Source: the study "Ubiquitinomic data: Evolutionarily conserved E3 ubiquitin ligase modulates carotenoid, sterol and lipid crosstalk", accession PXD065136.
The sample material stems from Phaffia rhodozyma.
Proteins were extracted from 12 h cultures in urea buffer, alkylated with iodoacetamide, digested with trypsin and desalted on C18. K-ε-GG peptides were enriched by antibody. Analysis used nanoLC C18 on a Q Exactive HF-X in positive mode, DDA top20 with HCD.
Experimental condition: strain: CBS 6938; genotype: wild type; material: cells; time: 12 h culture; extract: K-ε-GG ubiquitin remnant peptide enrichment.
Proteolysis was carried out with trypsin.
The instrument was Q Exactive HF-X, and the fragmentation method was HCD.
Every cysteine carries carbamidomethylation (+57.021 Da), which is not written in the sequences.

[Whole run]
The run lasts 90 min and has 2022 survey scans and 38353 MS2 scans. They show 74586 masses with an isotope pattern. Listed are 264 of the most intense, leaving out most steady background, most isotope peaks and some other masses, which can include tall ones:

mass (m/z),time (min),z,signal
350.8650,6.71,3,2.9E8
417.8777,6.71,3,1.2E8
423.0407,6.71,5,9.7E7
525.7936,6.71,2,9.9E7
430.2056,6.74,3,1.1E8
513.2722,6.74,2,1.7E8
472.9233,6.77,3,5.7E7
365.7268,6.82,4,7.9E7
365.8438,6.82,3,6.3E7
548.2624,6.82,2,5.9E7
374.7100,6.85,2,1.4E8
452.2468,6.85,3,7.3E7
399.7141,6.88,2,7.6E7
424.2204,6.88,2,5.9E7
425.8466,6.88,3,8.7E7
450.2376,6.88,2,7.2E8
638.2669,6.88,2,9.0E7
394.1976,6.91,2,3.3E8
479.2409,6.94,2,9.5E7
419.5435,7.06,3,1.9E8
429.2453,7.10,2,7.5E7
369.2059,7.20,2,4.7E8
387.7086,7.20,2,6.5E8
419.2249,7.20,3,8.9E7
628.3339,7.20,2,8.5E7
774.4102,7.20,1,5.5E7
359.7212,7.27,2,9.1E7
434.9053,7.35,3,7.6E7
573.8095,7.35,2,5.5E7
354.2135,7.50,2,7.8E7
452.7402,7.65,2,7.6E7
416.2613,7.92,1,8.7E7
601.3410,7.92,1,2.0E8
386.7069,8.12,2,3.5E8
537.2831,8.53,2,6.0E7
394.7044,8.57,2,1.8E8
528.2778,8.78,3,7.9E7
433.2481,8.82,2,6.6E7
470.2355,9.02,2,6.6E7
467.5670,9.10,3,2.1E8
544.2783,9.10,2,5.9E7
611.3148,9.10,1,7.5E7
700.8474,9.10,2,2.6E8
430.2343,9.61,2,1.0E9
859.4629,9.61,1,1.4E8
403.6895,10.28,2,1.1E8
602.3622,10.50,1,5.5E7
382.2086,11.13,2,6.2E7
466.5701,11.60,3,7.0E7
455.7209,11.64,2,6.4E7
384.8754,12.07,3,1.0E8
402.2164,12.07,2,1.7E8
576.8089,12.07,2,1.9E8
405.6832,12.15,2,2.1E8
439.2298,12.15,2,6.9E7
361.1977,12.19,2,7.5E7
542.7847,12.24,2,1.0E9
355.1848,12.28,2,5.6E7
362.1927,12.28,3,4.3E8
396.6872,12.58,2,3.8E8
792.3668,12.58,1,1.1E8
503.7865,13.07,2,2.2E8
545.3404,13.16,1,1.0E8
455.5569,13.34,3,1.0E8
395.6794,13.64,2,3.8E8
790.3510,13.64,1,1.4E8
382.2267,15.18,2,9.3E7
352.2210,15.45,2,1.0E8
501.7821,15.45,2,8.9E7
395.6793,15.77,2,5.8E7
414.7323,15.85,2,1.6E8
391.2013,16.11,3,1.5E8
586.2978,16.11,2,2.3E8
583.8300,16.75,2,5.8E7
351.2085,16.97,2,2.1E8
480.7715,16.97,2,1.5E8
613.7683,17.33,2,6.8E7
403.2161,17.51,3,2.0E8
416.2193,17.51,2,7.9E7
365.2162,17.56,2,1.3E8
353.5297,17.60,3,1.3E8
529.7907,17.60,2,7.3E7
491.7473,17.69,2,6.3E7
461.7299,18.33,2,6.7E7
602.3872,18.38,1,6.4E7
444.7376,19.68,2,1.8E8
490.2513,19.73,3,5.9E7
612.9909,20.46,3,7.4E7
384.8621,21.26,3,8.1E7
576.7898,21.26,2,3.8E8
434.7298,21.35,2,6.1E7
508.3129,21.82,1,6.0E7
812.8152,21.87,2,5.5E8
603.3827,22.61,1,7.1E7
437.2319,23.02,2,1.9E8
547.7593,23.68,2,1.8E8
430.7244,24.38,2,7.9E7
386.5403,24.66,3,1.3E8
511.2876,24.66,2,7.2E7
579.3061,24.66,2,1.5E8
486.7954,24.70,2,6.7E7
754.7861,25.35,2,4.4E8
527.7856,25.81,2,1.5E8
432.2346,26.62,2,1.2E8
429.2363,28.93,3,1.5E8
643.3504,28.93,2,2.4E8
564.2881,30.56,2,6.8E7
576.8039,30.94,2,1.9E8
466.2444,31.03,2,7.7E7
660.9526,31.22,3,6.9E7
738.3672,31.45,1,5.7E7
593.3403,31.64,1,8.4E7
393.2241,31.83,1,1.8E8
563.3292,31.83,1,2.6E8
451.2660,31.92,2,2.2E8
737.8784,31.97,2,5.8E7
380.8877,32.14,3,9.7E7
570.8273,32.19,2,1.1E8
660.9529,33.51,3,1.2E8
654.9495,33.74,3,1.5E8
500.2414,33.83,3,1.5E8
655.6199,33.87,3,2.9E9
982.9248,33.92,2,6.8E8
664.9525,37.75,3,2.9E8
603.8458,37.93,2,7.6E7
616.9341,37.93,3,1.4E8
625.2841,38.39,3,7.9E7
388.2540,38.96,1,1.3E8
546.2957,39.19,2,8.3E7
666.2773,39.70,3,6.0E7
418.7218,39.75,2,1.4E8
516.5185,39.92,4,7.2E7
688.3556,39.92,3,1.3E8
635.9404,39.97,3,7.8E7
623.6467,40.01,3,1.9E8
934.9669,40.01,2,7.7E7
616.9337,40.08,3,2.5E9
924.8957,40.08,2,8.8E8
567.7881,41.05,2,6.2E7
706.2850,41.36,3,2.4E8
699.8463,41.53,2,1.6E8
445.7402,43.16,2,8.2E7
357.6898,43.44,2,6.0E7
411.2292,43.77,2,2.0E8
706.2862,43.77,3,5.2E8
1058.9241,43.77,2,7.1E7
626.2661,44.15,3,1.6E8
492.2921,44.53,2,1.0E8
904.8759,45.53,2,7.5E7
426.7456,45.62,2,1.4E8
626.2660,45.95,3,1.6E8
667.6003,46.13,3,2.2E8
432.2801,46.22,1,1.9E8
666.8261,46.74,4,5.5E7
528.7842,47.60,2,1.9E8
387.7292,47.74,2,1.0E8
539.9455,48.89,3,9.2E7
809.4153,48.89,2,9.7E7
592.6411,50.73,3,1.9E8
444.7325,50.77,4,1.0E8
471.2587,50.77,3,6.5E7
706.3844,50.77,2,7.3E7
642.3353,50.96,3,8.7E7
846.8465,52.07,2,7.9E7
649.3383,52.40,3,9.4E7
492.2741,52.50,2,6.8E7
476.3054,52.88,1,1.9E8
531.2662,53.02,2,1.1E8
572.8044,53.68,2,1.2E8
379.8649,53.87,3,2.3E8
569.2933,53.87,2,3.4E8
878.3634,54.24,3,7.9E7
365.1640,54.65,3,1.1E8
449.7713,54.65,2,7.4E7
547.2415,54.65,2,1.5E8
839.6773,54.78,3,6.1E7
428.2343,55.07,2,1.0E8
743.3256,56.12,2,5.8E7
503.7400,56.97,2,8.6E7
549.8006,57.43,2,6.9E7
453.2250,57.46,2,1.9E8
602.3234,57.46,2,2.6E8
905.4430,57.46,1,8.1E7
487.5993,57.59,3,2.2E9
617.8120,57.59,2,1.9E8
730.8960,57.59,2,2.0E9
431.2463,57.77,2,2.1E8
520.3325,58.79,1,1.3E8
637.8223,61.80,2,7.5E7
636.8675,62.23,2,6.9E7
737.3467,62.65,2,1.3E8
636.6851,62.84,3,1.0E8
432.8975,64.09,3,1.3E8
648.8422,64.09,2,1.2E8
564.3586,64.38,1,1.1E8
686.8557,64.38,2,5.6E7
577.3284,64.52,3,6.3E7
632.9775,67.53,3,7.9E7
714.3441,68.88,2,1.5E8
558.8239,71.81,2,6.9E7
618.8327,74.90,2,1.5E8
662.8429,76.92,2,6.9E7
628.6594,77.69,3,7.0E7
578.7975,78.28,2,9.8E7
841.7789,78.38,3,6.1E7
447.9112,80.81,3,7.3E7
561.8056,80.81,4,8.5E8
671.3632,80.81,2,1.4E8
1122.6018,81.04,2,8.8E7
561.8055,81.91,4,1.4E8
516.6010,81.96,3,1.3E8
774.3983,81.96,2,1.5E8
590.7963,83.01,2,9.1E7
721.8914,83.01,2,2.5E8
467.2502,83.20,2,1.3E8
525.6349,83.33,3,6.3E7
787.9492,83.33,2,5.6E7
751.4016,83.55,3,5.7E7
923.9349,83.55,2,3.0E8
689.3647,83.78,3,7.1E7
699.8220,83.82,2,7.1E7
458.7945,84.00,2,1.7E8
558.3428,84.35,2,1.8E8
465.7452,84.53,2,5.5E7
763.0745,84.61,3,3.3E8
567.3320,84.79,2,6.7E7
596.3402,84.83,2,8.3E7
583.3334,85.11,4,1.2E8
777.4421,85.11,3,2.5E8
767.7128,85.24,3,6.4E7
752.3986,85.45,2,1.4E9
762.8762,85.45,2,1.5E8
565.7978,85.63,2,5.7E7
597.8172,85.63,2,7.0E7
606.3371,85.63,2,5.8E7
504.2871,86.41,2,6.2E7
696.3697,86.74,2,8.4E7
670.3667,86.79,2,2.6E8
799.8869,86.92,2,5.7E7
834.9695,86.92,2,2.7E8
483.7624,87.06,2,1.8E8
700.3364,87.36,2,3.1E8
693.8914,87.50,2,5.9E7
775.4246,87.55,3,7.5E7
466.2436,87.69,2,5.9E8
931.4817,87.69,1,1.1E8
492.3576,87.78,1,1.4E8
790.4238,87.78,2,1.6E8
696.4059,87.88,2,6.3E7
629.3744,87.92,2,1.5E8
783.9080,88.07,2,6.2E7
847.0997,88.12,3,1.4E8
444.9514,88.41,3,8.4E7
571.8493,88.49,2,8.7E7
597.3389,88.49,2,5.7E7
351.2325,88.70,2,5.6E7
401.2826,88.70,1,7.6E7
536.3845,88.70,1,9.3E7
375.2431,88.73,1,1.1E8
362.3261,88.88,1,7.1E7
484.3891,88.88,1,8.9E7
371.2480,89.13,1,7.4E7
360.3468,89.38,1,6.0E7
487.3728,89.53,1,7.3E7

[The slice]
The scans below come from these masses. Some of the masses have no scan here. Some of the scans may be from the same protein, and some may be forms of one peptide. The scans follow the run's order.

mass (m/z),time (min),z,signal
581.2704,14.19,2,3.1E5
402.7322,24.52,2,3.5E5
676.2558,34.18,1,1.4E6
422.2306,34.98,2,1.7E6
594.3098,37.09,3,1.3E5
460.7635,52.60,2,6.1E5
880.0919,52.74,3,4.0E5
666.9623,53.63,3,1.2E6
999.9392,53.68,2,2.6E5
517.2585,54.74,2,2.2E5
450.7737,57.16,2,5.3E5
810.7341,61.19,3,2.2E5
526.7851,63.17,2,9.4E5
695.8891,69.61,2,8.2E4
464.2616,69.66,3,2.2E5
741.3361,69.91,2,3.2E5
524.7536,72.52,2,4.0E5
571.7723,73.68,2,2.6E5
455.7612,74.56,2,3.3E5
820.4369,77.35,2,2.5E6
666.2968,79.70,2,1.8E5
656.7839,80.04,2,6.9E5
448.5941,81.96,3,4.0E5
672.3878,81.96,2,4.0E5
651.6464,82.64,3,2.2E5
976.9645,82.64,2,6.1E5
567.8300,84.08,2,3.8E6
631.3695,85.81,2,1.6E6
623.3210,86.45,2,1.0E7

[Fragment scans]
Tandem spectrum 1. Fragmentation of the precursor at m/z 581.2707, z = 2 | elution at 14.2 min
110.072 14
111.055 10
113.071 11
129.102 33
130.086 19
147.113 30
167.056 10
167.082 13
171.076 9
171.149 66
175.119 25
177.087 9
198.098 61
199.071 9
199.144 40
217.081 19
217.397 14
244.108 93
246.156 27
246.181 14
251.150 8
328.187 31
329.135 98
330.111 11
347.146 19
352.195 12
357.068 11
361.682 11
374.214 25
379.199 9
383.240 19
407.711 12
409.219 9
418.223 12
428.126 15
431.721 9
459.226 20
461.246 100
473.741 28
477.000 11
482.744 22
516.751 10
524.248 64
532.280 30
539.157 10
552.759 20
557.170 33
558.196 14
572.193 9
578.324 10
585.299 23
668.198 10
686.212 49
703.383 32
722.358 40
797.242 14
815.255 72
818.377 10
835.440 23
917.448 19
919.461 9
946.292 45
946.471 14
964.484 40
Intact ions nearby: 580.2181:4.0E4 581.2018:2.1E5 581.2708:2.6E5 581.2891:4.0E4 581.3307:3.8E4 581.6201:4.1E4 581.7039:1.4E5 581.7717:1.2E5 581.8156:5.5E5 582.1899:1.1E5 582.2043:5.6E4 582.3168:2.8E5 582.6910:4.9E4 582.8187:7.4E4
Ions assigned:
* 175.119 = y1+
* 246.156 = y2+
* 374.214 = y3+
* 461.246 = y4+
* 703.383 = y5+
* 352.195 = y5++
* 919.461 = y7+
* 330.111 = b3+
* 407.711 = y6-H2O++
* 516.751 = y8-H2O++
Candidate peptides:
- [Gln->pyro-Glu]-QMSEK[GG]SQAR | firm
Protein: 1-phosphatidylinositol-4-phosphate 5-kinase (A0A0F7SVB9, Phaffia rhodozyma)

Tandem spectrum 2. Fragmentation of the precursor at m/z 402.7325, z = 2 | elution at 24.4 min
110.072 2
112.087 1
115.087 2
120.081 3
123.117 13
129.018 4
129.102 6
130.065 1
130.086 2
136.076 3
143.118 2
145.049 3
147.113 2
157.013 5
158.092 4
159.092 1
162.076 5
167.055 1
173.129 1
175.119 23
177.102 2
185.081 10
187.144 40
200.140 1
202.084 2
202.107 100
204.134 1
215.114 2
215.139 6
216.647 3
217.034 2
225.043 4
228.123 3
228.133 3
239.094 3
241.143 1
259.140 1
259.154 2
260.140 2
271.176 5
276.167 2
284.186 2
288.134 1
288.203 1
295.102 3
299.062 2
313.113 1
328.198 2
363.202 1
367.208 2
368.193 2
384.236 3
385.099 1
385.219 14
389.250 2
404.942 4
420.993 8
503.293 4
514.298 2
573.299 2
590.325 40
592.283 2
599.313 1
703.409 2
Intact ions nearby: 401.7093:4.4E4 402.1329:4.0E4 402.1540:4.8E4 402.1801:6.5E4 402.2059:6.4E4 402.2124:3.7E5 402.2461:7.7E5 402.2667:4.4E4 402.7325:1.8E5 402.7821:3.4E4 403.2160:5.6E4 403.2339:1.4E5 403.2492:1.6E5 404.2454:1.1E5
Ions assigned:
* 175.119 = y1+
* 276.167 = y2+
* 389.250 = y3+
* 503.293 = y4+
* 590.325 = y5+
* 703.409 = y6+
* 215.139 = b2+
* 158.092 = y1-NH3+
* 259.140 = y2-NH3+
* 573.299 = y5-NH3+
* 187.144 = a2+
* 112.087 = imm(R-NH3)
Candidate peptides:
- TLSNLTR | good
Protein: Uncharacterized protein (A0A0F7SVR7, Phaffia rhodozyma)

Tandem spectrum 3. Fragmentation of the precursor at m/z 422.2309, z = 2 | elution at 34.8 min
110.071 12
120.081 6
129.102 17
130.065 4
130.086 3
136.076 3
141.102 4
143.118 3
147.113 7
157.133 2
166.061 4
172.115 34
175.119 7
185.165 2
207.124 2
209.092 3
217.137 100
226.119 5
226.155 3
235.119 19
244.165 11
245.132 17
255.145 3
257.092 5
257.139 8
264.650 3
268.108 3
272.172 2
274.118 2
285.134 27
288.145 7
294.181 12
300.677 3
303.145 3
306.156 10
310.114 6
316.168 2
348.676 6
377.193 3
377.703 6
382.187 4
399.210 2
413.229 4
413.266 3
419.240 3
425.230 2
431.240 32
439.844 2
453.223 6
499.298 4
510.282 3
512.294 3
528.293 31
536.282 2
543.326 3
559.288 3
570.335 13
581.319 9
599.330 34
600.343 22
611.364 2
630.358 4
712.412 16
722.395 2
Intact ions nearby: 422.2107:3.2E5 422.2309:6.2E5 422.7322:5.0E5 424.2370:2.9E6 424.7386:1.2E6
Ions assigned:
* 147.113 = y1+
* 294.181 = y2+
* 431.240 = y3+
* 528.293 = y4+
* 264.650 = y4++
* 599.330 = y5+
* 712.412 = y6+
* 245.132 = b2+
* 316.168 = b3+
* 129.102 = y1-H2O+
* 130.086 = y1-NH3+
* 413.229 = y3-H2O+
* 510.282 = y4-H2O+
* 217.137 = a2+
* 207.124 = int. PH-CO
* 235.119 = int. PH
* 257.139 = int. HF-CO
* 285.134 = int. HF
* 306.156 = int. APH
* 382.187 = int. PHF
* 419.240 = int. IAPH
* 453.223 = int. APHF
* 110.071 = imm(H)
* 120.081 = imm(F)
Candidate peptides:
- MIAPHFK | firm
Protein: Thioredoxin (A0A0F7SV42, Phaffia rhodozyma)

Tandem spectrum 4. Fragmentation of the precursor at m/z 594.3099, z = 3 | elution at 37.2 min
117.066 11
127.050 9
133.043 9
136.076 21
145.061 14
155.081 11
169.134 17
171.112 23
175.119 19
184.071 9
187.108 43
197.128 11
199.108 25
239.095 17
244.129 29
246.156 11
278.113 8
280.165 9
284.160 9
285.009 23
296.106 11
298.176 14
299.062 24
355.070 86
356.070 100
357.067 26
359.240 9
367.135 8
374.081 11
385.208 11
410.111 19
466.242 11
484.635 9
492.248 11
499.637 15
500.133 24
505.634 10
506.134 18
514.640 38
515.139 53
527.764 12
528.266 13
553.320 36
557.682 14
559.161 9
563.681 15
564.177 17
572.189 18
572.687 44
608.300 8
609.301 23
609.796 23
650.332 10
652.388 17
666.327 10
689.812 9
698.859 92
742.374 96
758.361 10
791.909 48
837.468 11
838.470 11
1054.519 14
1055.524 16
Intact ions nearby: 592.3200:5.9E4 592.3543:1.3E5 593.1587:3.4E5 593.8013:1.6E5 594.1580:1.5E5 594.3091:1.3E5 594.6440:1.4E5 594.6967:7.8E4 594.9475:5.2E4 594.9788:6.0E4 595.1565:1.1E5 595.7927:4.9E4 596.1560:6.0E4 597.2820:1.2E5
Ions assigned:
* 175.119 = y1+
* 758.361 = y6+
* 650.332 = y11++
* 698.859 = y12++
* 742.374 = y13++
* 791.909 = y14++
* 199.108 = b2+
* 298.176 = b3+
* 385.208 = b4+
* 280.165 = b3-H2O+
* 171.112 = a2+
* 284.160 = int. PVS
* 133.043 = imm(C(cam))
Candidate peptides:
- TPVSPISANRPPTQCR | good
Protein: Exocyst complex component SEC5 (A0A0F7SRW5, Phaffia rhodozyma)

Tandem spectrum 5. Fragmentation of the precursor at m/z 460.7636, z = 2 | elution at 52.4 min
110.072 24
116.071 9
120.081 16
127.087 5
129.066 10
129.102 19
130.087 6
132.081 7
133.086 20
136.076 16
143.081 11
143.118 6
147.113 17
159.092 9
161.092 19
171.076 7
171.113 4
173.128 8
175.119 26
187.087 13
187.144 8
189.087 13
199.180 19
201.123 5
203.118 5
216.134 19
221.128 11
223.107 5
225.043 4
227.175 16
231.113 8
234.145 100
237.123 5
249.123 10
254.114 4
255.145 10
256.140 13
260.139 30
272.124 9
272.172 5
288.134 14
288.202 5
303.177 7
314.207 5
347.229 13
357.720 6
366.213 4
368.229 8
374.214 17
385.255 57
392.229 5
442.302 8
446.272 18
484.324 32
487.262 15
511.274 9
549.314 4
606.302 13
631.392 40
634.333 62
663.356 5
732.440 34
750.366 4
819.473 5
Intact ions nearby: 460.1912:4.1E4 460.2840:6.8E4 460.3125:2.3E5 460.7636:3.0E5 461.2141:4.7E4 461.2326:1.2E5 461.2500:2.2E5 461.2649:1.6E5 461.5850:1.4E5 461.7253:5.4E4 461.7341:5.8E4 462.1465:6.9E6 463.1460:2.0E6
Ions assigned:
* 175.119 = y1+
* 288.202 = y2+
* 385.255 = y3+
* 484.324 = y4+
* 631.392 = y5+
* 732.440 = y6+
* 819.473 = y7+
* 189.087 = b2+
* 368.229 = y3-NH3+
* 357.720 = y6-H2O++
* 171.076 = b2-H2O+
* 272.124 = b3-H2O+
* 161.092 = a2+
* 120.081 = imm(F)
Candidate peptides:
- TSTFVPLR | firm
Protein: Kinesin-like protein (A0A0F7SG36, Phaffia rhodozyma)
Probable second peptide in the scan: LAHQVNLCSALR (3+), giving y4+ 446.272, b5+ 549.314, y5+ 606.302, b6+ 663.356

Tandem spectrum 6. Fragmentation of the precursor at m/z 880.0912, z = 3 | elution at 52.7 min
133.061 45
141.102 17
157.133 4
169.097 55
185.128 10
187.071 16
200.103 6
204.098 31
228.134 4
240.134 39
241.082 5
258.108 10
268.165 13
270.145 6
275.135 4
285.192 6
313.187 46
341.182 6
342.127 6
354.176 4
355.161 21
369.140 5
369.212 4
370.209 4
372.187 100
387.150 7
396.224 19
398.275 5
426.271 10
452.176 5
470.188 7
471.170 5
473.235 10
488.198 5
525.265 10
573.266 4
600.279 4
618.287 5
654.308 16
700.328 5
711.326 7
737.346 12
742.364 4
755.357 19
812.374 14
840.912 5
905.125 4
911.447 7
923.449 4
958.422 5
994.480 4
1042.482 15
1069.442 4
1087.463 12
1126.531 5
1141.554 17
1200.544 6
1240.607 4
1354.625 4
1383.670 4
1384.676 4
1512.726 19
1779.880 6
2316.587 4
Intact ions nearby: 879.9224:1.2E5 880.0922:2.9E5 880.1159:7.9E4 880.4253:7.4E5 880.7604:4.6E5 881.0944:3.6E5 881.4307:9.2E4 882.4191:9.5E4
Ions assigned:
* 133.061 = y1+
* 204.098 = y2+
* 275.135 = y3+
* 372.187 = y4+
* 473.235 = y5+
* 1126.531 = y11+
* 185.128 = b2+
* 313.187 = b3+
* 426.271 = b4+
* 1512.726 = b14+
* 840.912 = b16++
* 1779.880 = b17+
* 187.071 = y2-NH3+
* 258.108 = y3-NH3+
* 354.176 = y4-H2O+
* 355.161 = y4-NH3+
* 157.133 = a2+
* 285.192 = a3+
* 398.275 = a4+
* 141.102 = int. PA-CO
* 169.097 = int. PA
* 200.103 = int. AQ
* 228.134 = int. VQ
* 240.134 = int. PAA
* 268.165 = int. PAV
* 270.145 = int. TPA
* 341.182 = int. TPAA
* 369.140 = int. EEQ-H2O
* 370.209 = int. AQLG
* 387.150 = int. EEQ
* 396.224 = int. PAVQ
* 488.198 = int. QEET
* 525.265 = int. PAVQE
* 654.308 = int. PAVQEE
Candidate peptides:
- IAQLGGGSK[GG]EEQAEPAVQEETPAAN | firm
Protein: Thioredoxin (A0A0F7SV42, Phaffia rhodozyma)

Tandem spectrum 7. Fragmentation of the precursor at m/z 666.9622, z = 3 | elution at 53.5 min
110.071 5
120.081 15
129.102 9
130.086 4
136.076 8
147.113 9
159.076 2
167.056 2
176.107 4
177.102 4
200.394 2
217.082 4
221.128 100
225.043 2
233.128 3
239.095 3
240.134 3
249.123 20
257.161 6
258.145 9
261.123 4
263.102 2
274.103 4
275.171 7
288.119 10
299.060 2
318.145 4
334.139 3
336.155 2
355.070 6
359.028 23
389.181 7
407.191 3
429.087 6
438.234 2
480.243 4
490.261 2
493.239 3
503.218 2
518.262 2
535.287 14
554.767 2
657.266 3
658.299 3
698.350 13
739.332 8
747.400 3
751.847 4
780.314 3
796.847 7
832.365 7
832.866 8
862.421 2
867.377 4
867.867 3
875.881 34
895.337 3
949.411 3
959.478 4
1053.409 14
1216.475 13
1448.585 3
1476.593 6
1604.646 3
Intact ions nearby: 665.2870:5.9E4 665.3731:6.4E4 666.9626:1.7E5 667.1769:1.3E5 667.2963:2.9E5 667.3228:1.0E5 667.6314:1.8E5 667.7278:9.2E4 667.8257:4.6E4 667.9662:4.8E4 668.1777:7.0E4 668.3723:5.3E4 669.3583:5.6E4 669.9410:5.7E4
Ions assigned:
* 147.113 = y1+
* 275.171 = y2+
* 438.234 = y3+
* 535.287 = y4+
* 698.350 = y5+
* 739.332 = y11++
* 796.847 = y12++
* 832.365 = y13++
* 875.881 = y14++
* 949.411 = y15++
* 249.123 = b2+
* 336.155 = b3+
* 407.191 = b4+
* 129.102 = y1-H2O+
* 130.086 = y1-NH3+
* 257.161 = y2-H2O+
* 258.145 = y2-NH3+
* 518.262 = y4-NH3+
* 318.145 = b3-H2O+
* 389.181 = b4-H2O+
* 221.128 = a2+
* 159.076 = int. SA
* 217.082 = int. SE
* 233.128 = int. YP-CO
* 261.123 = int. YP
* 274.103 = int. SAD
* 120.081 = imm(F)
* 136.076 = imm(Y)
* 832.866 = y13++ isotope
Candidate peptides:
- TFSADYSEREDYPYQK | firm
Protein: Prolactin regulatory element-binding protein/Protein transport protein SEC12p (A0A0F7SY24, Phaffia rhodozyma)

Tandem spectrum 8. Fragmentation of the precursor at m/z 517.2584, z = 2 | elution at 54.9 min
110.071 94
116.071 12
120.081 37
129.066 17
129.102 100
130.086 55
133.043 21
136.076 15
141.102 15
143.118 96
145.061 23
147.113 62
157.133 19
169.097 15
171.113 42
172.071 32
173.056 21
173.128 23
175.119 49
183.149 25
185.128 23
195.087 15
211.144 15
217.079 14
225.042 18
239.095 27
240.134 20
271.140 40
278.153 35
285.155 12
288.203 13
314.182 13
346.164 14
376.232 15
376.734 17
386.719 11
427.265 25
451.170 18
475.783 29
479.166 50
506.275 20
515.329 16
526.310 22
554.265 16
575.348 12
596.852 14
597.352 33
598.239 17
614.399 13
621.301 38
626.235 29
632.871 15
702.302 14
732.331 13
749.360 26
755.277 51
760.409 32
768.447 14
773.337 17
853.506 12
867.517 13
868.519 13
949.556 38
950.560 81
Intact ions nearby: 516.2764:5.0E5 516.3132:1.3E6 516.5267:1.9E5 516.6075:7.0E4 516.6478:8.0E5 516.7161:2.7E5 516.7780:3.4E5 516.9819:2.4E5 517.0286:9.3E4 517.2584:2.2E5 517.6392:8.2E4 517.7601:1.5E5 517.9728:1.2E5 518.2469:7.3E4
Ions assigned:
* 175.119 = y1+
* 506.275 = y4+
* 621.301 = y5+
* 749.360 = y6+
* 172.071 = b2+
* 285.155 = b3+
* 732.331 = y6-NH3+
Candidate peptides:
- GNLQDMISR | good
Protein: non-specific serine/threonine protein kinase (A0A0F7SQI8, Phaffia rhodozyma)

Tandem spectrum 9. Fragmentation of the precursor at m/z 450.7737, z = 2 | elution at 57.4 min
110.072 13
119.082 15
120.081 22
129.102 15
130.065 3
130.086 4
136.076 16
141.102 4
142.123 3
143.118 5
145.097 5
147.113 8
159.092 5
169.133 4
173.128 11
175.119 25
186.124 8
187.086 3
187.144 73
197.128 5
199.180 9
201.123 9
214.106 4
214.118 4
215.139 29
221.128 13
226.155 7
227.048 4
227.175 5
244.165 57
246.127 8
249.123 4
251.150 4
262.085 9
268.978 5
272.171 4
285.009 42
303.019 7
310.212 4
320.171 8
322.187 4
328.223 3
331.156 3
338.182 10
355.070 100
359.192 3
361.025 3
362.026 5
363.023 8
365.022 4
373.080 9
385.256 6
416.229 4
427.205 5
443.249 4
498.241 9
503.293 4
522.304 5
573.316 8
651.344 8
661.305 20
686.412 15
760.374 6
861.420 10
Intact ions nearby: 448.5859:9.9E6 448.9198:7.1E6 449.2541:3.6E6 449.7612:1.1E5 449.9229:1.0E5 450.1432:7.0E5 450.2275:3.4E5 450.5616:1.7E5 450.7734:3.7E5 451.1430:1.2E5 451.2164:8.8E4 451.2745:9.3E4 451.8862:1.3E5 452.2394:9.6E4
Ions assigned:
* 147.113 = y1+
* 244.165 = y2+
* 359.192 = y3+
* 686.412 = y6+
* 215.139 = b2+
* 328.223 = b3+
* 129.102 = y1-H2O+
* 130.086 = y1-NH3+
* 226.155 = y2-H2O+
* 197.128 = b2-H2O+
* 310.212 = b3-H2O+
* 187.144 = a2+
* 443.249 = int. LTID
Candidate peptides:
- TLLTIDPK | firm
Protein: Uncharacterized conserved protein (A0A0F7SJI9, Phaffia rhodozyma)
Probable second peptide in the scan: TCLLTVYAHDR (3+), giving y1+ 175.119, b2+ 262.085, y3+ 427.205, y4+ 498.241, y5+ 661.305, y6+ 760.374, y7+ 861.420

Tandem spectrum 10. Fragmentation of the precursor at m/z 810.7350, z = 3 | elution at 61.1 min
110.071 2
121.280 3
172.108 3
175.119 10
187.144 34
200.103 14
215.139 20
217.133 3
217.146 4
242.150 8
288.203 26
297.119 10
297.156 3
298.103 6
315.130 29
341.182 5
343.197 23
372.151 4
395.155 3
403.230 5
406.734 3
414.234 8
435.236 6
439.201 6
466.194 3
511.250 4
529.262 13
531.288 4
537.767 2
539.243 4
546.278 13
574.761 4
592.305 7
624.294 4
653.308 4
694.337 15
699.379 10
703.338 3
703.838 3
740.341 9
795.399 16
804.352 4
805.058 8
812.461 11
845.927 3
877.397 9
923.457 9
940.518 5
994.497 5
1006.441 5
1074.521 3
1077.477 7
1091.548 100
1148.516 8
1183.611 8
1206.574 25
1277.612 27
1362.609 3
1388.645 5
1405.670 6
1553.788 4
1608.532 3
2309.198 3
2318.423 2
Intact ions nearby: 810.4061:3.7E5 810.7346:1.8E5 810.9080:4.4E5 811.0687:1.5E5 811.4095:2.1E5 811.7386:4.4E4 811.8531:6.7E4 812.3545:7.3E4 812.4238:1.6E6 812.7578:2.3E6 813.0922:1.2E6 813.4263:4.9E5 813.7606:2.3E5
Ions assigned:
* 175.119 = y1+
* 435.236 = y3+
* 653.308 = y5+
* 740.341 = y6+
* 877.397 = y7+
* 439.201 = y7++
* 1006.441 = y8+
* 1077.477 = y9+
* 539.243 = y9++
* 1148.516 = y10+
* 574.761 = y10++
* 624.294 = y11++
* 1362.609 = y12+
* 699.379 = b6+
* 812.461 = b7+
* 406.734 = b7++
* 940.518 = b8+
* 1183.611 = b10+
* 592.305 = b10++
* 1553.788 = b14+
* 845.927 = b15++
* 805.058 = precursor-NH3+++
* 242.150 = int. VAA
* 372.151 = int. QQD
* 110.071 = imm(H)
Candidate peptides:
- TRQEALIQQDVAAEHSSMPYR | firm
Protein: non-specific serine/threonine protein kinase (A0A0F7SQI8, Phaffia rhodozyma)
Probable second peptide in the scan: TLQADPAQTYQDIR (2+), giving b2+ 215.139, y2+ 288.203, b3+ 343.197, y3+ 403.230, b4+ 414.234, b5+ 529.262, y4+ 531.288, y6+ 795.399, y7+ 923.457, y8+ 994.497, y9+ 1091.548, y10+ 1206.574, y11+ 1277.612, y12+ 1405.670

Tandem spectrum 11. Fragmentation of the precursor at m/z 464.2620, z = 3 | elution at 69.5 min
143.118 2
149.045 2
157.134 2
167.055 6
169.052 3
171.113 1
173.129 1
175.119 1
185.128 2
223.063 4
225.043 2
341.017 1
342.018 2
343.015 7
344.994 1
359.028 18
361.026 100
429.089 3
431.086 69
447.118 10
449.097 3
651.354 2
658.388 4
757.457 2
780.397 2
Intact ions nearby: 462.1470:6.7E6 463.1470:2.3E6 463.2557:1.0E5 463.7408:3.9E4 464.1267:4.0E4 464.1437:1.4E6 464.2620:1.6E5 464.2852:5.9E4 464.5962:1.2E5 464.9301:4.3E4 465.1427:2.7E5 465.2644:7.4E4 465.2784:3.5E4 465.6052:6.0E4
Ions assigned:
* 175.119 = y1+
* 651.354 = y4+
* 780.397 = y5+
* 185.128 = b2+
* 157.134 = a2+
Candidate peptides:
- IALAEIEAYK[GG]R | good
Protein: non-specific serine/threonine protein kinase (A0A0F7SQI8, Phaffia rhodozyma)

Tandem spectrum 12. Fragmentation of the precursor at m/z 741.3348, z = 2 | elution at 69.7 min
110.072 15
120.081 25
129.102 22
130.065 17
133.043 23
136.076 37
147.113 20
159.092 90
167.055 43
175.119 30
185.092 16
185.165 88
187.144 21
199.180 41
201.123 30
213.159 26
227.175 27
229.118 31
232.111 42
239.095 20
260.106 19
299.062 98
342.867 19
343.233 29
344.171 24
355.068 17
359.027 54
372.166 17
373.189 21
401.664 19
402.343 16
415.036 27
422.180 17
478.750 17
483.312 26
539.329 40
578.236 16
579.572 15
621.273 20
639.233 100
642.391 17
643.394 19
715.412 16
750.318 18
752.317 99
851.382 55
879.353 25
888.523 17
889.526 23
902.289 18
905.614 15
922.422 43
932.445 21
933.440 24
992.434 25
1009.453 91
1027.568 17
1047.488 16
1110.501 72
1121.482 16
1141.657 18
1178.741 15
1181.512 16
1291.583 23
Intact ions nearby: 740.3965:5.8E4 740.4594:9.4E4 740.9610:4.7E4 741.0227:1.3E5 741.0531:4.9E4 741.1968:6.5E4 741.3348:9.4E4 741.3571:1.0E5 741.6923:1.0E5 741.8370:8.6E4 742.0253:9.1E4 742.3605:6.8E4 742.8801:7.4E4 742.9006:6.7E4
Ions assigned:
* 175.119 = y1+
* 422.180 = y3+
* 639.233 = y5+
* 752.317 = y6+
* 851.382 = y7+
* 922.422 = y8+
* 1009.453 = y9+
* 1110.501 = y10+
* 372.166 = b4+
* 992.434 = y9-NH3+
* 344.171 = a4+
* 133.043 = imm(C(cam))
* 159.092 = imm(W)
Candidate peptides:
- GGAWTSAVLGCCSR | firm
Protein: NAD/FAD-utilizing protein possibly involved in translation (A0A0F7SV64, Phaffia rhodozyma)

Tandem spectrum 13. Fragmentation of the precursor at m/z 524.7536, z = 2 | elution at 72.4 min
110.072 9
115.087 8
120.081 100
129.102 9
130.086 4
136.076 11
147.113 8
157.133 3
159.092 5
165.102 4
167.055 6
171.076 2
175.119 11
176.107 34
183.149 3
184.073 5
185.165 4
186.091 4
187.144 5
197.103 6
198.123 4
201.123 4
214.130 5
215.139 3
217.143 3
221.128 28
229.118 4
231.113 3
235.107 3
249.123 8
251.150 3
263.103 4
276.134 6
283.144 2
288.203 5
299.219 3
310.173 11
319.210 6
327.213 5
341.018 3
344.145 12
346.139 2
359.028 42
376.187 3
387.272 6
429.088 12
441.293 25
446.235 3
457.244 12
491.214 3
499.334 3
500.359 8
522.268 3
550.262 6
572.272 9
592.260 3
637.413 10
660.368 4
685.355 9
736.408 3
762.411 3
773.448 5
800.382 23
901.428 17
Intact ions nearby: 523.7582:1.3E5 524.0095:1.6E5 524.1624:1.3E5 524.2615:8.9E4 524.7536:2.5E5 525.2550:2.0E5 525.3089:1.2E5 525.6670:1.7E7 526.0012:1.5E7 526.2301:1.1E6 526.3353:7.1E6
Ions assigned:
* 147.113 = y1+
* 310.173 = y2+
* 457.244 = y3+
* 572.272 = y4+
* 685.355 = y5+
* 800.382 = y6+
* 901.428 = y7+
* 249.123 = b2+
* 592.260 = b5+
* 129.102 = y1-H2O+
* 130.086 = y1-NH3+
* 231.113 = b2-H2O+
* 346.139 = b3-H2O+
* 221.128 = a2+
* 201.123 = int. DI-CO
* 229.118 = int. DI
* 235.107 = int. DF-CO
* 263.103 = int. DF
* 344.145 = int. DID
* 376.187 = int. IDF
* 491.214 = int. DIDF
* 120.081 = imm(F)
* 136.076 = imm(Y)
Candidate peptides:
- FTDIDFYK | firm
Protein: Thioredoxin (A0A0F7SV42, Phaffia rhodozyma)

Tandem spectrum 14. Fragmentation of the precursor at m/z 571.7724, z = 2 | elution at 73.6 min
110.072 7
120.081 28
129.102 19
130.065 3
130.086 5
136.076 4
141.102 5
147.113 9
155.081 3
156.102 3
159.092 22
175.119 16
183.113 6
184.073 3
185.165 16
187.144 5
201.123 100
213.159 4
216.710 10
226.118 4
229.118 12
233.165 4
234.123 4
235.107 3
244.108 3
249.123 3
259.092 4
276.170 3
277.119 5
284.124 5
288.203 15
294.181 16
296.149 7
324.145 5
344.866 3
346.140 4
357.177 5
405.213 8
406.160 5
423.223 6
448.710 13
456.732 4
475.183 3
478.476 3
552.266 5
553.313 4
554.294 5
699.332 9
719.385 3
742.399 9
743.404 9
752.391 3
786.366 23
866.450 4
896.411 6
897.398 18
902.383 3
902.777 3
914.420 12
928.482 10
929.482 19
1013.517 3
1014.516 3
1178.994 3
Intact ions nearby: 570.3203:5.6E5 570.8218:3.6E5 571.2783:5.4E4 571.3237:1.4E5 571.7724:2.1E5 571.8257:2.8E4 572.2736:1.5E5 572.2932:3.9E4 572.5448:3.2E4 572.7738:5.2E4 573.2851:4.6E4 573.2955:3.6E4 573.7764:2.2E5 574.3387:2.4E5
Ions assigned:
* 147.113 = y1+
* 294.181 = y2+
* 423.223 = y3+
* 552.266 = y4+
* 699.332 = y5+
* 786.366 = y6+
* 914.420 = y7+
* 229.118 = b2+
* 357.177 = b3+
* 129.102 = y1-H2O+
* 130.086 = y1-NH3+
* 276.170 = y2-H2O+
* 405.213 = y3-H2O+
* 896.411 = y7-H2O+
* 897.398 = y7-NH3+
* 448.710 = y7-H2O++
* 201.123 = a2+
* 235.107 = int. SF
* 249.123 = int. FE-CO
* 259.092 = int. EE
* 277.119 = int. FE
* 406.160 = int. FEE
* 120.081 = imm(F)
Candidate peptides:
- DIQSFEEFK | firm
Protein: Thioredoxin (A0A0F7SV42, Phaffia rhodozyma)

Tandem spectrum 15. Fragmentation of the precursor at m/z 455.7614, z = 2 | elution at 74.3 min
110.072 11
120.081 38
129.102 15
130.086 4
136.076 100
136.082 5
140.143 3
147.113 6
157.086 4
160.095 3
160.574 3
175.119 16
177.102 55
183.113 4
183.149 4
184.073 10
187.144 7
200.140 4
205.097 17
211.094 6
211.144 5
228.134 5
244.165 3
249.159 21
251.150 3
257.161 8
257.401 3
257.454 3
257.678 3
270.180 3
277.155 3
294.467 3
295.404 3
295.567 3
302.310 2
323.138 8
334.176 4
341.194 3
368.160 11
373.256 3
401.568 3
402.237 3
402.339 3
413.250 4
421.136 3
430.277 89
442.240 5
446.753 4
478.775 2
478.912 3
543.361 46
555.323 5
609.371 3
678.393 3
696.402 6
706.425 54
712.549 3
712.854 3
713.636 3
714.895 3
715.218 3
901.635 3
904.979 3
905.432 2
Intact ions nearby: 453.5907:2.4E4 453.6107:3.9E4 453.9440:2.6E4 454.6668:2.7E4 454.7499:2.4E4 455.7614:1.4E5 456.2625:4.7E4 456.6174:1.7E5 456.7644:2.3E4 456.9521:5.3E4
Ions assigned:
* 175.119 = y1+
* 373.256 = y3+
* 430.277 = y4+
* 543.361 = y5+
* 706.425 = y6+
* 205.097 = b2+
* 368.160 = b3+
* 257.161 = y2-NH3+
* 413.250 = y4-NH3+
* 177.102 = a2+
* 446.753 = precursor-H2O++
* 249.159 = int. YL-CO
* 270.180 = int. LGV
* 277.155 = int. YL
* 334.176 = int. YLG
* 120.081 = imm(F)
* 136.076 = imm(Y)
Candidate peptides:
- GFYLGVVR | firm
Protein: Uncharacterized conserved protein (A0A0F7SJI9, Phaffia rhodozyma)

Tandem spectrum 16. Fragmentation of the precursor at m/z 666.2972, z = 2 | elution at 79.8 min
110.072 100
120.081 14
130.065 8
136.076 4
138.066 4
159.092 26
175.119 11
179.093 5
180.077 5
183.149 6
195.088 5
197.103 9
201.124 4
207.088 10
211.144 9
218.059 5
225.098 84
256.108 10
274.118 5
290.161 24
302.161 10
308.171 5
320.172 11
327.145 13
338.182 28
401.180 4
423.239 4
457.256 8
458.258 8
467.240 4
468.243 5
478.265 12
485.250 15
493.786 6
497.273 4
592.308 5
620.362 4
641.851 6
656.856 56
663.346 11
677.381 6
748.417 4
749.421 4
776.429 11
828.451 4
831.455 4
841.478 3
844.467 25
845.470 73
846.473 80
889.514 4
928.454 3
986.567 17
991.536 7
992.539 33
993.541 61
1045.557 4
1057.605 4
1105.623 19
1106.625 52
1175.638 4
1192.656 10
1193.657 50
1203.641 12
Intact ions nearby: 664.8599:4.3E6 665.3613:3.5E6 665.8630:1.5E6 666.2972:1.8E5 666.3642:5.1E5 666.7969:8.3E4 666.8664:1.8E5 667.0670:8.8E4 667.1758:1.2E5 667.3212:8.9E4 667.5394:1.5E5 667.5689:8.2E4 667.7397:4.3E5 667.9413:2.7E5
Ions assigned:
* 928.454 = y8+
* 218.059 = b2+
* 201.124 = y2-NH3+
* 120.081 = imm(F)
* 159.092 = imm(W)
Candidate peptides:
- GCWNTSFNFAK | tentative
Protein: Uncharacterized conserved protein (A0A0F7SJI9, Phaffia rhodozyma), if the peptide is right
Probable second peptide in the scan: HSIFPAGPSFIR (2+), giving y1+ 175.119, b2+ 225.098, b3+ 338.182, b4+ 485.250, y8+ 844.467, y9+ 991.536

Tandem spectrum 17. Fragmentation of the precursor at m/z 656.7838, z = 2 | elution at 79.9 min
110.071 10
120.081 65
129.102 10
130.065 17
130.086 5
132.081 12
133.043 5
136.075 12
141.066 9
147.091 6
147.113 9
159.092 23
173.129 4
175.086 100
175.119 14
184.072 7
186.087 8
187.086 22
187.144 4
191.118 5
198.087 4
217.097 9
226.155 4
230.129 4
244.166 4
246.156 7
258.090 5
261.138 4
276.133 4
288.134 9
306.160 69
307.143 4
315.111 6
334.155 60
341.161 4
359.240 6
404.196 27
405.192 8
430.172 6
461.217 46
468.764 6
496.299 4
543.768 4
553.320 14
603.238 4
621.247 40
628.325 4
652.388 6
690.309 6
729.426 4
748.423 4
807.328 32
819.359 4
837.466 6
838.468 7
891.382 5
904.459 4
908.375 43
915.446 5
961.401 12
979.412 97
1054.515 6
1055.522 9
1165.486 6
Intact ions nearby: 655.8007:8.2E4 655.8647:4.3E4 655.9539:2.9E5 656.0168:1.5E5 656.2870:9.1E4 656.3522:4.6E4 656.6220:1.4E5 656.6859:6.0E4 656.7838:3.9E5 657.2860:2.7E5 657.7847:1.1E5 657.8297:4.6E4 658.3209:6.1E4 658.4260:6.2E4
Ions assigned:
* 147.113 = y1+
* 307.143 = y2+
* 404.196 = y3+
* 461.217 = y4+
* 621.247 = y5+
* 807.328 = y6+
* 908.375 = y7+
* 979.412 = y8+
* 1165.486 = y9+
* 334.155 = b2+
* 405.192 = b3+
* 129.102 = y1-H2O+
* 130.086 = y1-NH3+
* 961.401 = y8-H2O+
* 306.160 = a2+
* 258.090 = int. PC
* 288.134 = int. TW
* 315.111 = int. CGP
* 120.081 = imm(F)
* 133.043 = imm(C(cam))
* 159.092 = imm(W)
Candidate peptides:
- FWATWCGPCK | firm
Protein: Thioredoxin (A0A0F7SV42, Phaffia rhodozyma)

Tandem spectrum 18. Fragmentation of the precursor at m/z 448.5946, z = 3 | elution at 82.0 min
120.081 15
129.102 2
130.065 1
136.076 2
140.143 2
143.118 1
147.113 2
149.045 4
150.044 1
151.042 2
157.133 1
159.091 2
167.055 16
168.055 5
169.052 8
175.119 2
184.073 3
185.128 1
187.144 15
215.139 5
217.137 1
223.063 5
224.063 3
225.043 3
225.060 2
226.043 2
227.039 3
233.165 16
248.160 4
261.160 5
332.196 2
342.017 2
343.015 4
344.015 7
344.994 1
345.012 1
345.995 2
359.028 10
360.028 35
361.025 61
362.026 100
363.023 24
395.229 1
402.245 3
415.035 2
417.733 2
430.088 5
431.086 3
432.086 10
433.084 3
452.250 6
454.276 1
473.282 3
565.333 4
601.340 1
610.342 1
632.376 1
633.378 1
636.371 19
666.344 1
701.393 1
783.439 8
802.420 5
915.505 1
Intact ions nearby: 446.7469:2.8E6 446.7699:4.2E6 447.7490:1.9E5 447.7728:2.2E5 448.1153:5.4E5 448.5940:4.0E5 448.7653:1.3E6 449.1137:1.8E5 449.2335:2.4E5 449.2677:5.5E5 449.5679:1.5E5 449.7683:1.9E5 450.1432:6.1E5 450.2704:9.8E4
Ions assigned:
* 147.113 = y1+
* 454.276 = y4+
* 601.340 = y5+
* 802.420 = y7+
* 915.505 = y8+
* 215.139 = b2+
* 129.102 = y1-H2O+
* 187.144 = a2+
* 120.081 = imm(F)
Candidate peptides:
- TLLTISNFGHLK | good
Protein: Exocyst complex component SEC5 (A0A0F7SRW5, Phaffia rhodozyma)
Probable second peptide in the scan: LFAIGFTK (2+), giving y2+ 248.160, b2+ 261.160, b3+ 332.196, y3+ 395.229, y4+ 452.250, y5+ 565.333, y6+ 636.371, y7+ 783.439

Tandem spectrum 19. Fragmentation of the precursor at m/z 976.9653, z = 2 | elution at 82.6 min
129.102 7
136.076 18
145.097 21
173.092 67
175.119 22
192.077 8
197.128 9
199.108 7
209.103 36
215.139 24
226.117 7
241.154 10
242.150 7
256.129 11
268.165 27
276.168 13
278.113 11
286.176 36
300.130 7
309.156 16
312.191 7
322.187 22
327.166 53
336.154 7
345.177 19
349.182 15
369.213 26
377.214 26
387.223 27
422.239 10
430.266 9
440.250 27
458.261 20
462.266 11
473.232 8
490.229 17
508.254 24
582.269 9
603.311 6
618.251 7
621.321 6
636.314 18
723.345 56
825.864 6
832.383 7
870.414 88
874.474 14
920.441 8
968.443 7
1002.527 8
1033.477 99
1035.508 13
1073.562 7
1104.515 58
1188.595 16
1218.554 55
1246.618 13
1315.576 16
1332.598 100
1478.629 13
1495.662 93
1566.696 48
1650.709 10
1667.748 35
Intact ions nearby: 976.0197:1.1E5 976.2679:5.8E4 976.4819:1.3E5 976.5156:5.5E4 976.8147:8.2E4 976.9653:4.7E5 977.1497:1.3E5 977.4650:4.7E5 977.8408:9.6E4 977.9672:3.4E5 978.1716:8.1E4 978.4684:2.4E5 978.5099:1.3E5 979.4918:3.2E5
Ions assigned:
* 175.119 = y1+
* 276.168 = y2+
* 377.214 = y3+
* 508.254 = y4+
* 636.314 = y5+
* 723.345 = y6+
* 870.414 = y7+
* 1033.477 = y8+
* 1104.515 = y9+
* 1218.554 = y10+
* 1332.598 = y11+
* 1495.662 = y12+
* 1566.696 = y13+
* 1667.748 = y14+
* 173.092 = b2+
* 286.176 = b3+
* 387.223 = b4+
* 458.261 = b5+
* 621.321 = b6+
* 920.441 = b9+
* 1315.576 = y11-NH3+
* 1478.629 = y12-NH3+
* 1650.709 = y14-NH3+
* 825.864 = y14-NH3++
* 268.165 = b3-H2O+
* 369.213 = b4-H2O+
* 440.250 = b5-H2O+
* 603.311 = b6-H2O+
* 832.383 = b8-NH3+
* 145.097 = a2+
* 430.266 = a5+
* 968.443 = precursor-NH3++
* 197.128 = int. IT-H2O
* 215.139 = int. IT
* 278.113 = int. YN
* 300.130 = int. NNA
* 336.154 = int. TAY
* 136.076 = imm(Y)
Candidate peptides:
- TAITAYNNAYFSQMTTR | firm
Protein: Uncharacterized conserved protein (A0A0F7SJI9, Phaffia rhodozyma)

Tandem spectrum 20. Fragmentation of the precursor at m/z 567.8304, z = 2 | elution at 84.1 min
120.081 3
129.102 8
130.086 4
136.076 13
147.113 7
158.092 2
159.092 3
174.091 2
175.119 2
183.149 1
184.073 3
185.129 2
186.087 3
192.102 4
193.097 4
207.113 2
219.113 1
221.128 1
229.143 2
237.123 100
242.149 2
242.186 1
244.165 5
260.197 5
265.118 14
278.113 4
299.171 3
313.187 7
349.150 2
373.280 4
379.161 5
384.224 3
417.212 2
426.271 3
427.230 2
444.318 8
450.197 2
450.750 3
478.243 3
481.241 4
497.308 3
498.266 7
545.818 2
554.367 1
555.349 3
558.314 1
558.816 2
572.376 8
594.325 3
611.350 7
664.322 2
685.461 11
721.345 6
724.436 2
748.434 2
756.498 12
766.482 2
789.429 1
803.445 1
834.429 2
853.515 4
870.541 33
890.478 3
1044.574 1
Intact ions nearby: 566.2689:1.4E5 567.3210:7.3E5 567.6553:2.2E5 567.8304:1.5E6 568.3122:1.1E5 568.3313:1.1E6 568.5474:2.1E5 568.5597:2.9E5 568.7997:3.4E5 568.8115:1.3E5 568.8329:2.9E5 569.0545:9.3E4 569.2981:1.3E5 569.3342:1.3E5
Ions assigned:
* 147.113 = y1+
* 260.197 = y2+
* 373.280 = y3+
* 444.318 = y4+
* 572.376 = y5+
* 685.461 = y6+
* 756.498 = y7+
* 870.541 = y8+
* 265.118 = b2+
* 379.161 = b3+
* 450.197 = b4+
* 129.102 = y1-H2O+
* 130.086 = y1-NH3+
* 242.186 = y2-H2O+
* 555.349 = y5-NH3+
* 853.515 = y8-NH3+
* 237.123 = a2+
* 158.092 = int. NA-CO
* 185.129 = int. AL
* 186.087 = int. NA
* 242.149 = int. LQ
* 278.113 = int. YN
* 299.171 = int. NAL
* 313.187 = int. ALQ
* 349.150 = int. YNA
* 384.224 = int. ALQA
* 426.271 = int. LQAL
* 427.230 = int. NALQ
* 136.076 = imm(Y)
Candidate peptides:
- TYNALQALIK | firm
Protein: NAD/FAD-utilizing protein possibly involved in translation (A0A0F7SV64, Phaffia rhodozyma)

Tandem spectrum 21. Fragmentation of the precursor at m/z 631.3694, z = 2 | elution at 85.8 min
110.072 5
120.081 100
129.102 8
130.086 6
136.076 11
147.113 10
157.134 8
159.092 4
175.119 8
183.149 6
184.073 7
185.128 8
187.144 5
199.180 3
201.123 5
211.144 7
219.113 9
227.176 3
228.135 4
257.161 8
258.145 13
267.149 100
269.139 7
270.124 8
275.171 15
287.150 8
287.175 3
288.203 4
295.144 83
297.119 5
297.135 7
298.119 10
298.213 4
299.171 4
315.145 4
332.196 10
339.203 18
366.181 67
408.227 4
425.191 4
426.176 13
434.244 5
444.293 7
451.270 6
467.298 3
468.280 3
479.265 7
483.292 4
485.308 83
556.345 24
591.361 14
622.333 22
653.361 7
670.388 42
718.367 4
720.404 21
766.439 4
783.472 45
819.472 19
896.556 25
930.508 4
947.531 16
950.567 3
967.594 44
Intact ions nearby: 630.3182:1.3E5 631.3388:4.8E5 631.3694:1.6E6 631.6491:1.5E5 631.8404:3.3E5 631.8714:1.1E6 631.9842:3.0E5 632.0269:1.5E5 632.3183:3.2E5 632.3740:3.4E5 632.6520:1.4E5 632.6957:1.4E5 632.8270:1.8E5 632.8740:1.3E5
Ions assigned:
* 147.113 = y1+
* 275.171 = y2+
* 485.308 = y4+
* 556.345 = y5+
* 670.388 = y6+
* 783.472 = y7+
* 896.556 = y8+
* 967.594 = y9+
* 295.144 = b2+
* 366.181 = b3+
* 479.265 = b4+
* 129.102 = y1-H2O+
* 130.086 = y1-NH3+
* 257.161 = y2-H2O+
* 258.145 = y2-NH3+
* 467.298 = y4-H2O+
* 468.280 = y4-NH3+
* 653.361 = y6-NH3+
* 766.439 = y7-NH3+
* 950.567 = y9-NH3+
* 267.149 = a2+
* 451.270 = a4+
* 157.134 = int. AL-CO
* 183.149 = int. PI-CO
* 185.128 = int. AL
* 199.180 = int. LL-CO
* 211.144 = int. PI
* 219.113 = int. FA
* 227.176 = int. LL
* 228.135 = int. LN
* 298.213 = int. ALL
* 299.171 = int. LNA
* 332.196 = int. FAL
* 339.203 = int. PIQ
* 120.081 = imm(F)
Candidate peptides:
- FFALLNAPIQK | firm
Protein: Prolactin regulatory element-binding protein/Protein transport protein SEC12p (A0A0F7SY24, Phaffia rhodozyma)

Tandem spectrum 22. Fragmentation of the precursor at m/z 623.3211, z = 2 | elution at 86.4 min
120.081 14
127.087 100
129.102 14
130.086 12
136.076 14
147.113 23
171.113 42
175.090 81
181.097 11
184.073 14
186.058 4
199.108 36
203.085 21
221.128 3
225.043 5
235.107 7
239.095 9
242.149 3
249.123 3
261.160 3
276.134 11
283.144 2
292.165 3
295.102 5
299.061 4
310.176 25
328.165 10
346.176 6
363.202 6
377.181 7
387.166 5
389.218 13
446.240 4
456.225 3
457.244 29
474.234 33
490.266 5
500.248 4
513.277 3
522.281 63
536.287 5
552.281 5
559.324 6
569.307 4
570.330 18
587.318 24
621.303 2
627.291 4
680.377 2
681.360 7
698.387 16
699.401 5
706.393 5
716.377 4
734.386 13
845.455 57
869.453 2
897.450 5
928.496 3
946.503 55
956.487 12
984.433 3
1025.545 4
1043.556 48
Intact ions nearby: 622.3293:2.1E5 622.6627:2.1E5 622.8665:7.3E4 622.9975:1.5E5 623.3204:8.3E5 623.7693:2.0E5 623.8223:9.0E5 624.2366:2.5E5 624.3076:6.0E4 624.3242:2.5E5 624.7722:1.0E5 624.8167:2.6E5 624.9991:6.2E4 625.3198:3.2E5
Ions assigned:
* 147.113 = y1+
* 310.176 = y2+
* 457.244 = y3+
* 570.330 = y4+
* 698.387 = y5+
* 845.455 = y6+
* 946.503 = y7+
* 1043.556 = y8+
* 522.281 = y8++
* 203.085 = b2+
* 129.102 = y1-H2O+
* 130.086 = y1-NH3+
* 292.165 = y2-H2O+
* 681.360 = y5-NH3+
* 928.496 = y7-H2O+
* 1025.545 = y8-H2O+
* 513.277 = y8-H2O++
* 175.090 = a2+
* 171.113 = int. PT-CO
* 181.097 = int. PT-H2O
* 199.108 = int. PT
* 221.128 = int. TF-CO
* 242.149 = int. QI
* 249.123 = int. TF
* 261.160 = int. IF
* 276.134 = int. FQ
* 328.165 = int. PTF-H2O
* 346.176 = int. PTF
* 377.181 = int. TFQ
* 389.218 = int. FQI
* 474.234 = int. PTFQ
* 490.266 = int. TFQI
* 536.287 = int. FQIF
* 552.281 = int. QIFY
* 587.318 = int. PTFQI
* 734.386 = int. PTFQIF
* 120.081 = imm(F)
* 136.076 = imm(Y)
Candidate peptides:
- AMPTFQIFYK | firm
Protein: Thioredoxin (A0A0F7SV42, Phaffia rhodozyma)

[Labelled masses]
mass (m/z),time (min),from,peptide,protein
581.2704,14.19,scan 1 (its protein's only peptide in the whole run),[Gln->pyro-Glu]-QMSEK[GG]SQAR,1-phosphatidylinositol-4-phosphate 5-kinase (A0A0F7SVB9) (rests on one peptide)
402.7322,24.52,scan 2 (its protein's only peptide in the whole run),TLSNLTR,Uncharacterized protein (A0A0F7SVR7) (rests on one peptide)
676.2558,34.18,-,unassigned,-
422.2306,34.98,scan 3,MIAPHFK,Thioredoxin (A0A0F7SV42)
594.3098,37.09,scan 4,TPVSPISANRPPTQCR,Exocyst complex component SEC5 (A0A0F7SRW5)
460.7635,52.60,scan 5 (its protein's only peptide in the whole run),TSTFVPLR,Kinesin-like protein (A0A0F7SG36) (rests on one peptide)
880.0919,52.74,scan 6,IAQLGGGSK[GG]EEQAEPAVQEETPAAN,Thioredoxin (A0A0F7SV42)
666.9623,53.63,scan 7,TFSADYSEREDYPYQK,Prolactin regulatory element-binding protein/Protein transport protein SEC12p (A0A0F7SY24)
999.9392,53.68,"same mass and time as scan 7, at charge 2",TFSADYSEREDYPYQK,Prolactin regulatory element-binding protein/Protein transport protein SEC12p (A0A0F7SY24)
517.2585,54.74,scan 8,GNLQDMISR,non-specific serine/threonine protein kinase (A0A0F7SQI8)
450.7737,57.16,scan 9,TLLTIDPK,Uncharacterized conserved protein (A0A0F7SJI9)
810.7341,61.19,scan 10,TRQEALIQQDVAAEHSSMPYR,non-specific serine/threonine protein kinase (A0A0F7SQI8)
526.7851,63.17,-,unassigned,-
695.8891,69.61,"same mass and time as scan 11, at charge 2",IALAEIEAYK[GG]R,non-specific serine/threonine protein kinase (A0A0F7SQI8)
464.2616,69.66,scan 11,IALAEIEAYK[GG]R,non-specific serine/threonine protein kinase (A0A0F7SQI8)
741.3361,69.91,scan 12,GGAWTSAVLGCCSR,NAD/FAD-utilizing protein possibly involved in translation (A0A0F7SV64)
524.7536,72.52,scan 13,FTDIDFYK,Thioredoxin (A0A0F7SV42)
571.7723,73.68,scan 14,DIQSFEEFK,Thioredoxin (A0A0F7SV42)
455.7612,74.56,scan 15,GFYLGVVR,Uncharacterized conserved protein (A0A0F7SJI9)
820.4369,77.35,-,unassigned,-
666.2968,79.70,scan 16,GCWNTSFNFAK (uncertain),"Uncharacterized conserved protein (A0A0F7SJI9), if the peptide is right"
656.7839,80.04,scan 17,FWATWCGPCK,Thioredoxin (A0A0F7SV42)
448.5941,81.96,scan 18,TLLTISNFGHLK,Exocyst complex component SEC5 (A0A0F7SRW5)
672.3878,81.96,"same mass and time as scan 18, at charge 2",TLLTISNFGHLK,Exocyst complex component SEC5 (A0A0F7SRW5)
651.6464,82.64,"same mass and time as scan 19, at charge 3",TAITAYNNAYFSQMTTR,Uncharacterized conserved protein (A0A0F7SJI9)
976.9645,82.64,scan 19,TAITAYNNAYFSQMTTR,Uncharacterized conserved protein (A0A0F7SJI9)
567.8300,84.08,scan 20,TYNALQALIK,NAD/FAD-utilizing protein possibly involved in translation (A0A0F7SV64)
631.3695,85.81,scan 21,FFALLNAPIQK,Prolactin regulatory element-binding protein/Protein transport protein SEC12p (A0A0F7SY24)
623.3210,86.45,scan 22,AMPTFQIFYK,Thioredoxin (A0A0F7SV42)

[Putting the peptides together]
- Scans 3, 6, 13, 14, 17 and 22: 6 peptides of Thioredoxin (A0A0F7SV42, Phaffia rhodozyma). These scans cover residues 4-12, 25-41, 47-54, 71-80 and 106-130 of its 130 residues.
- Scans 4 and 18: 2 peptides of Exocyst complex component SEC5 (A0A0F7SRW5, Phaffia rhodozyma). These scans cover residues 392-407 and 622-633 of its 886 residues.
- Scans 7 and 21: 2 peptides of Prolactin regulatory element-binding protein/Protein transport protein SEC12p (A0A0F7SY24, Phaffia rhodozyma). These scans cover residues 120-135 and 252-262 of its 421 residues.
- Scans 8, 10 and 11: 3 peptides of non-specific serine/threonine protein kinase (A0A0F7SQI8, Phaffia rhodozyma). These scans cover residues 82-92, 127-135 and 295-315 of its 415 residues.
- Scans 9, 15 and 19: 3 peptides of Uncharacterized conserved protein (A0A0F7SJI9, Phaffia rhodozyma). These scans cover residues 174-181, 364-371 and 625-641 of its 755 residues. Scan 16 may belong here too.
- Scans 12 and 20: 2 peptides of NAD/FAD-utilizing protein possibly involved in translation (A0A0F7SV64, Phaffia rhodozyma). These scans cover residues 933-942 and 1027-1040 of its 1505 residues.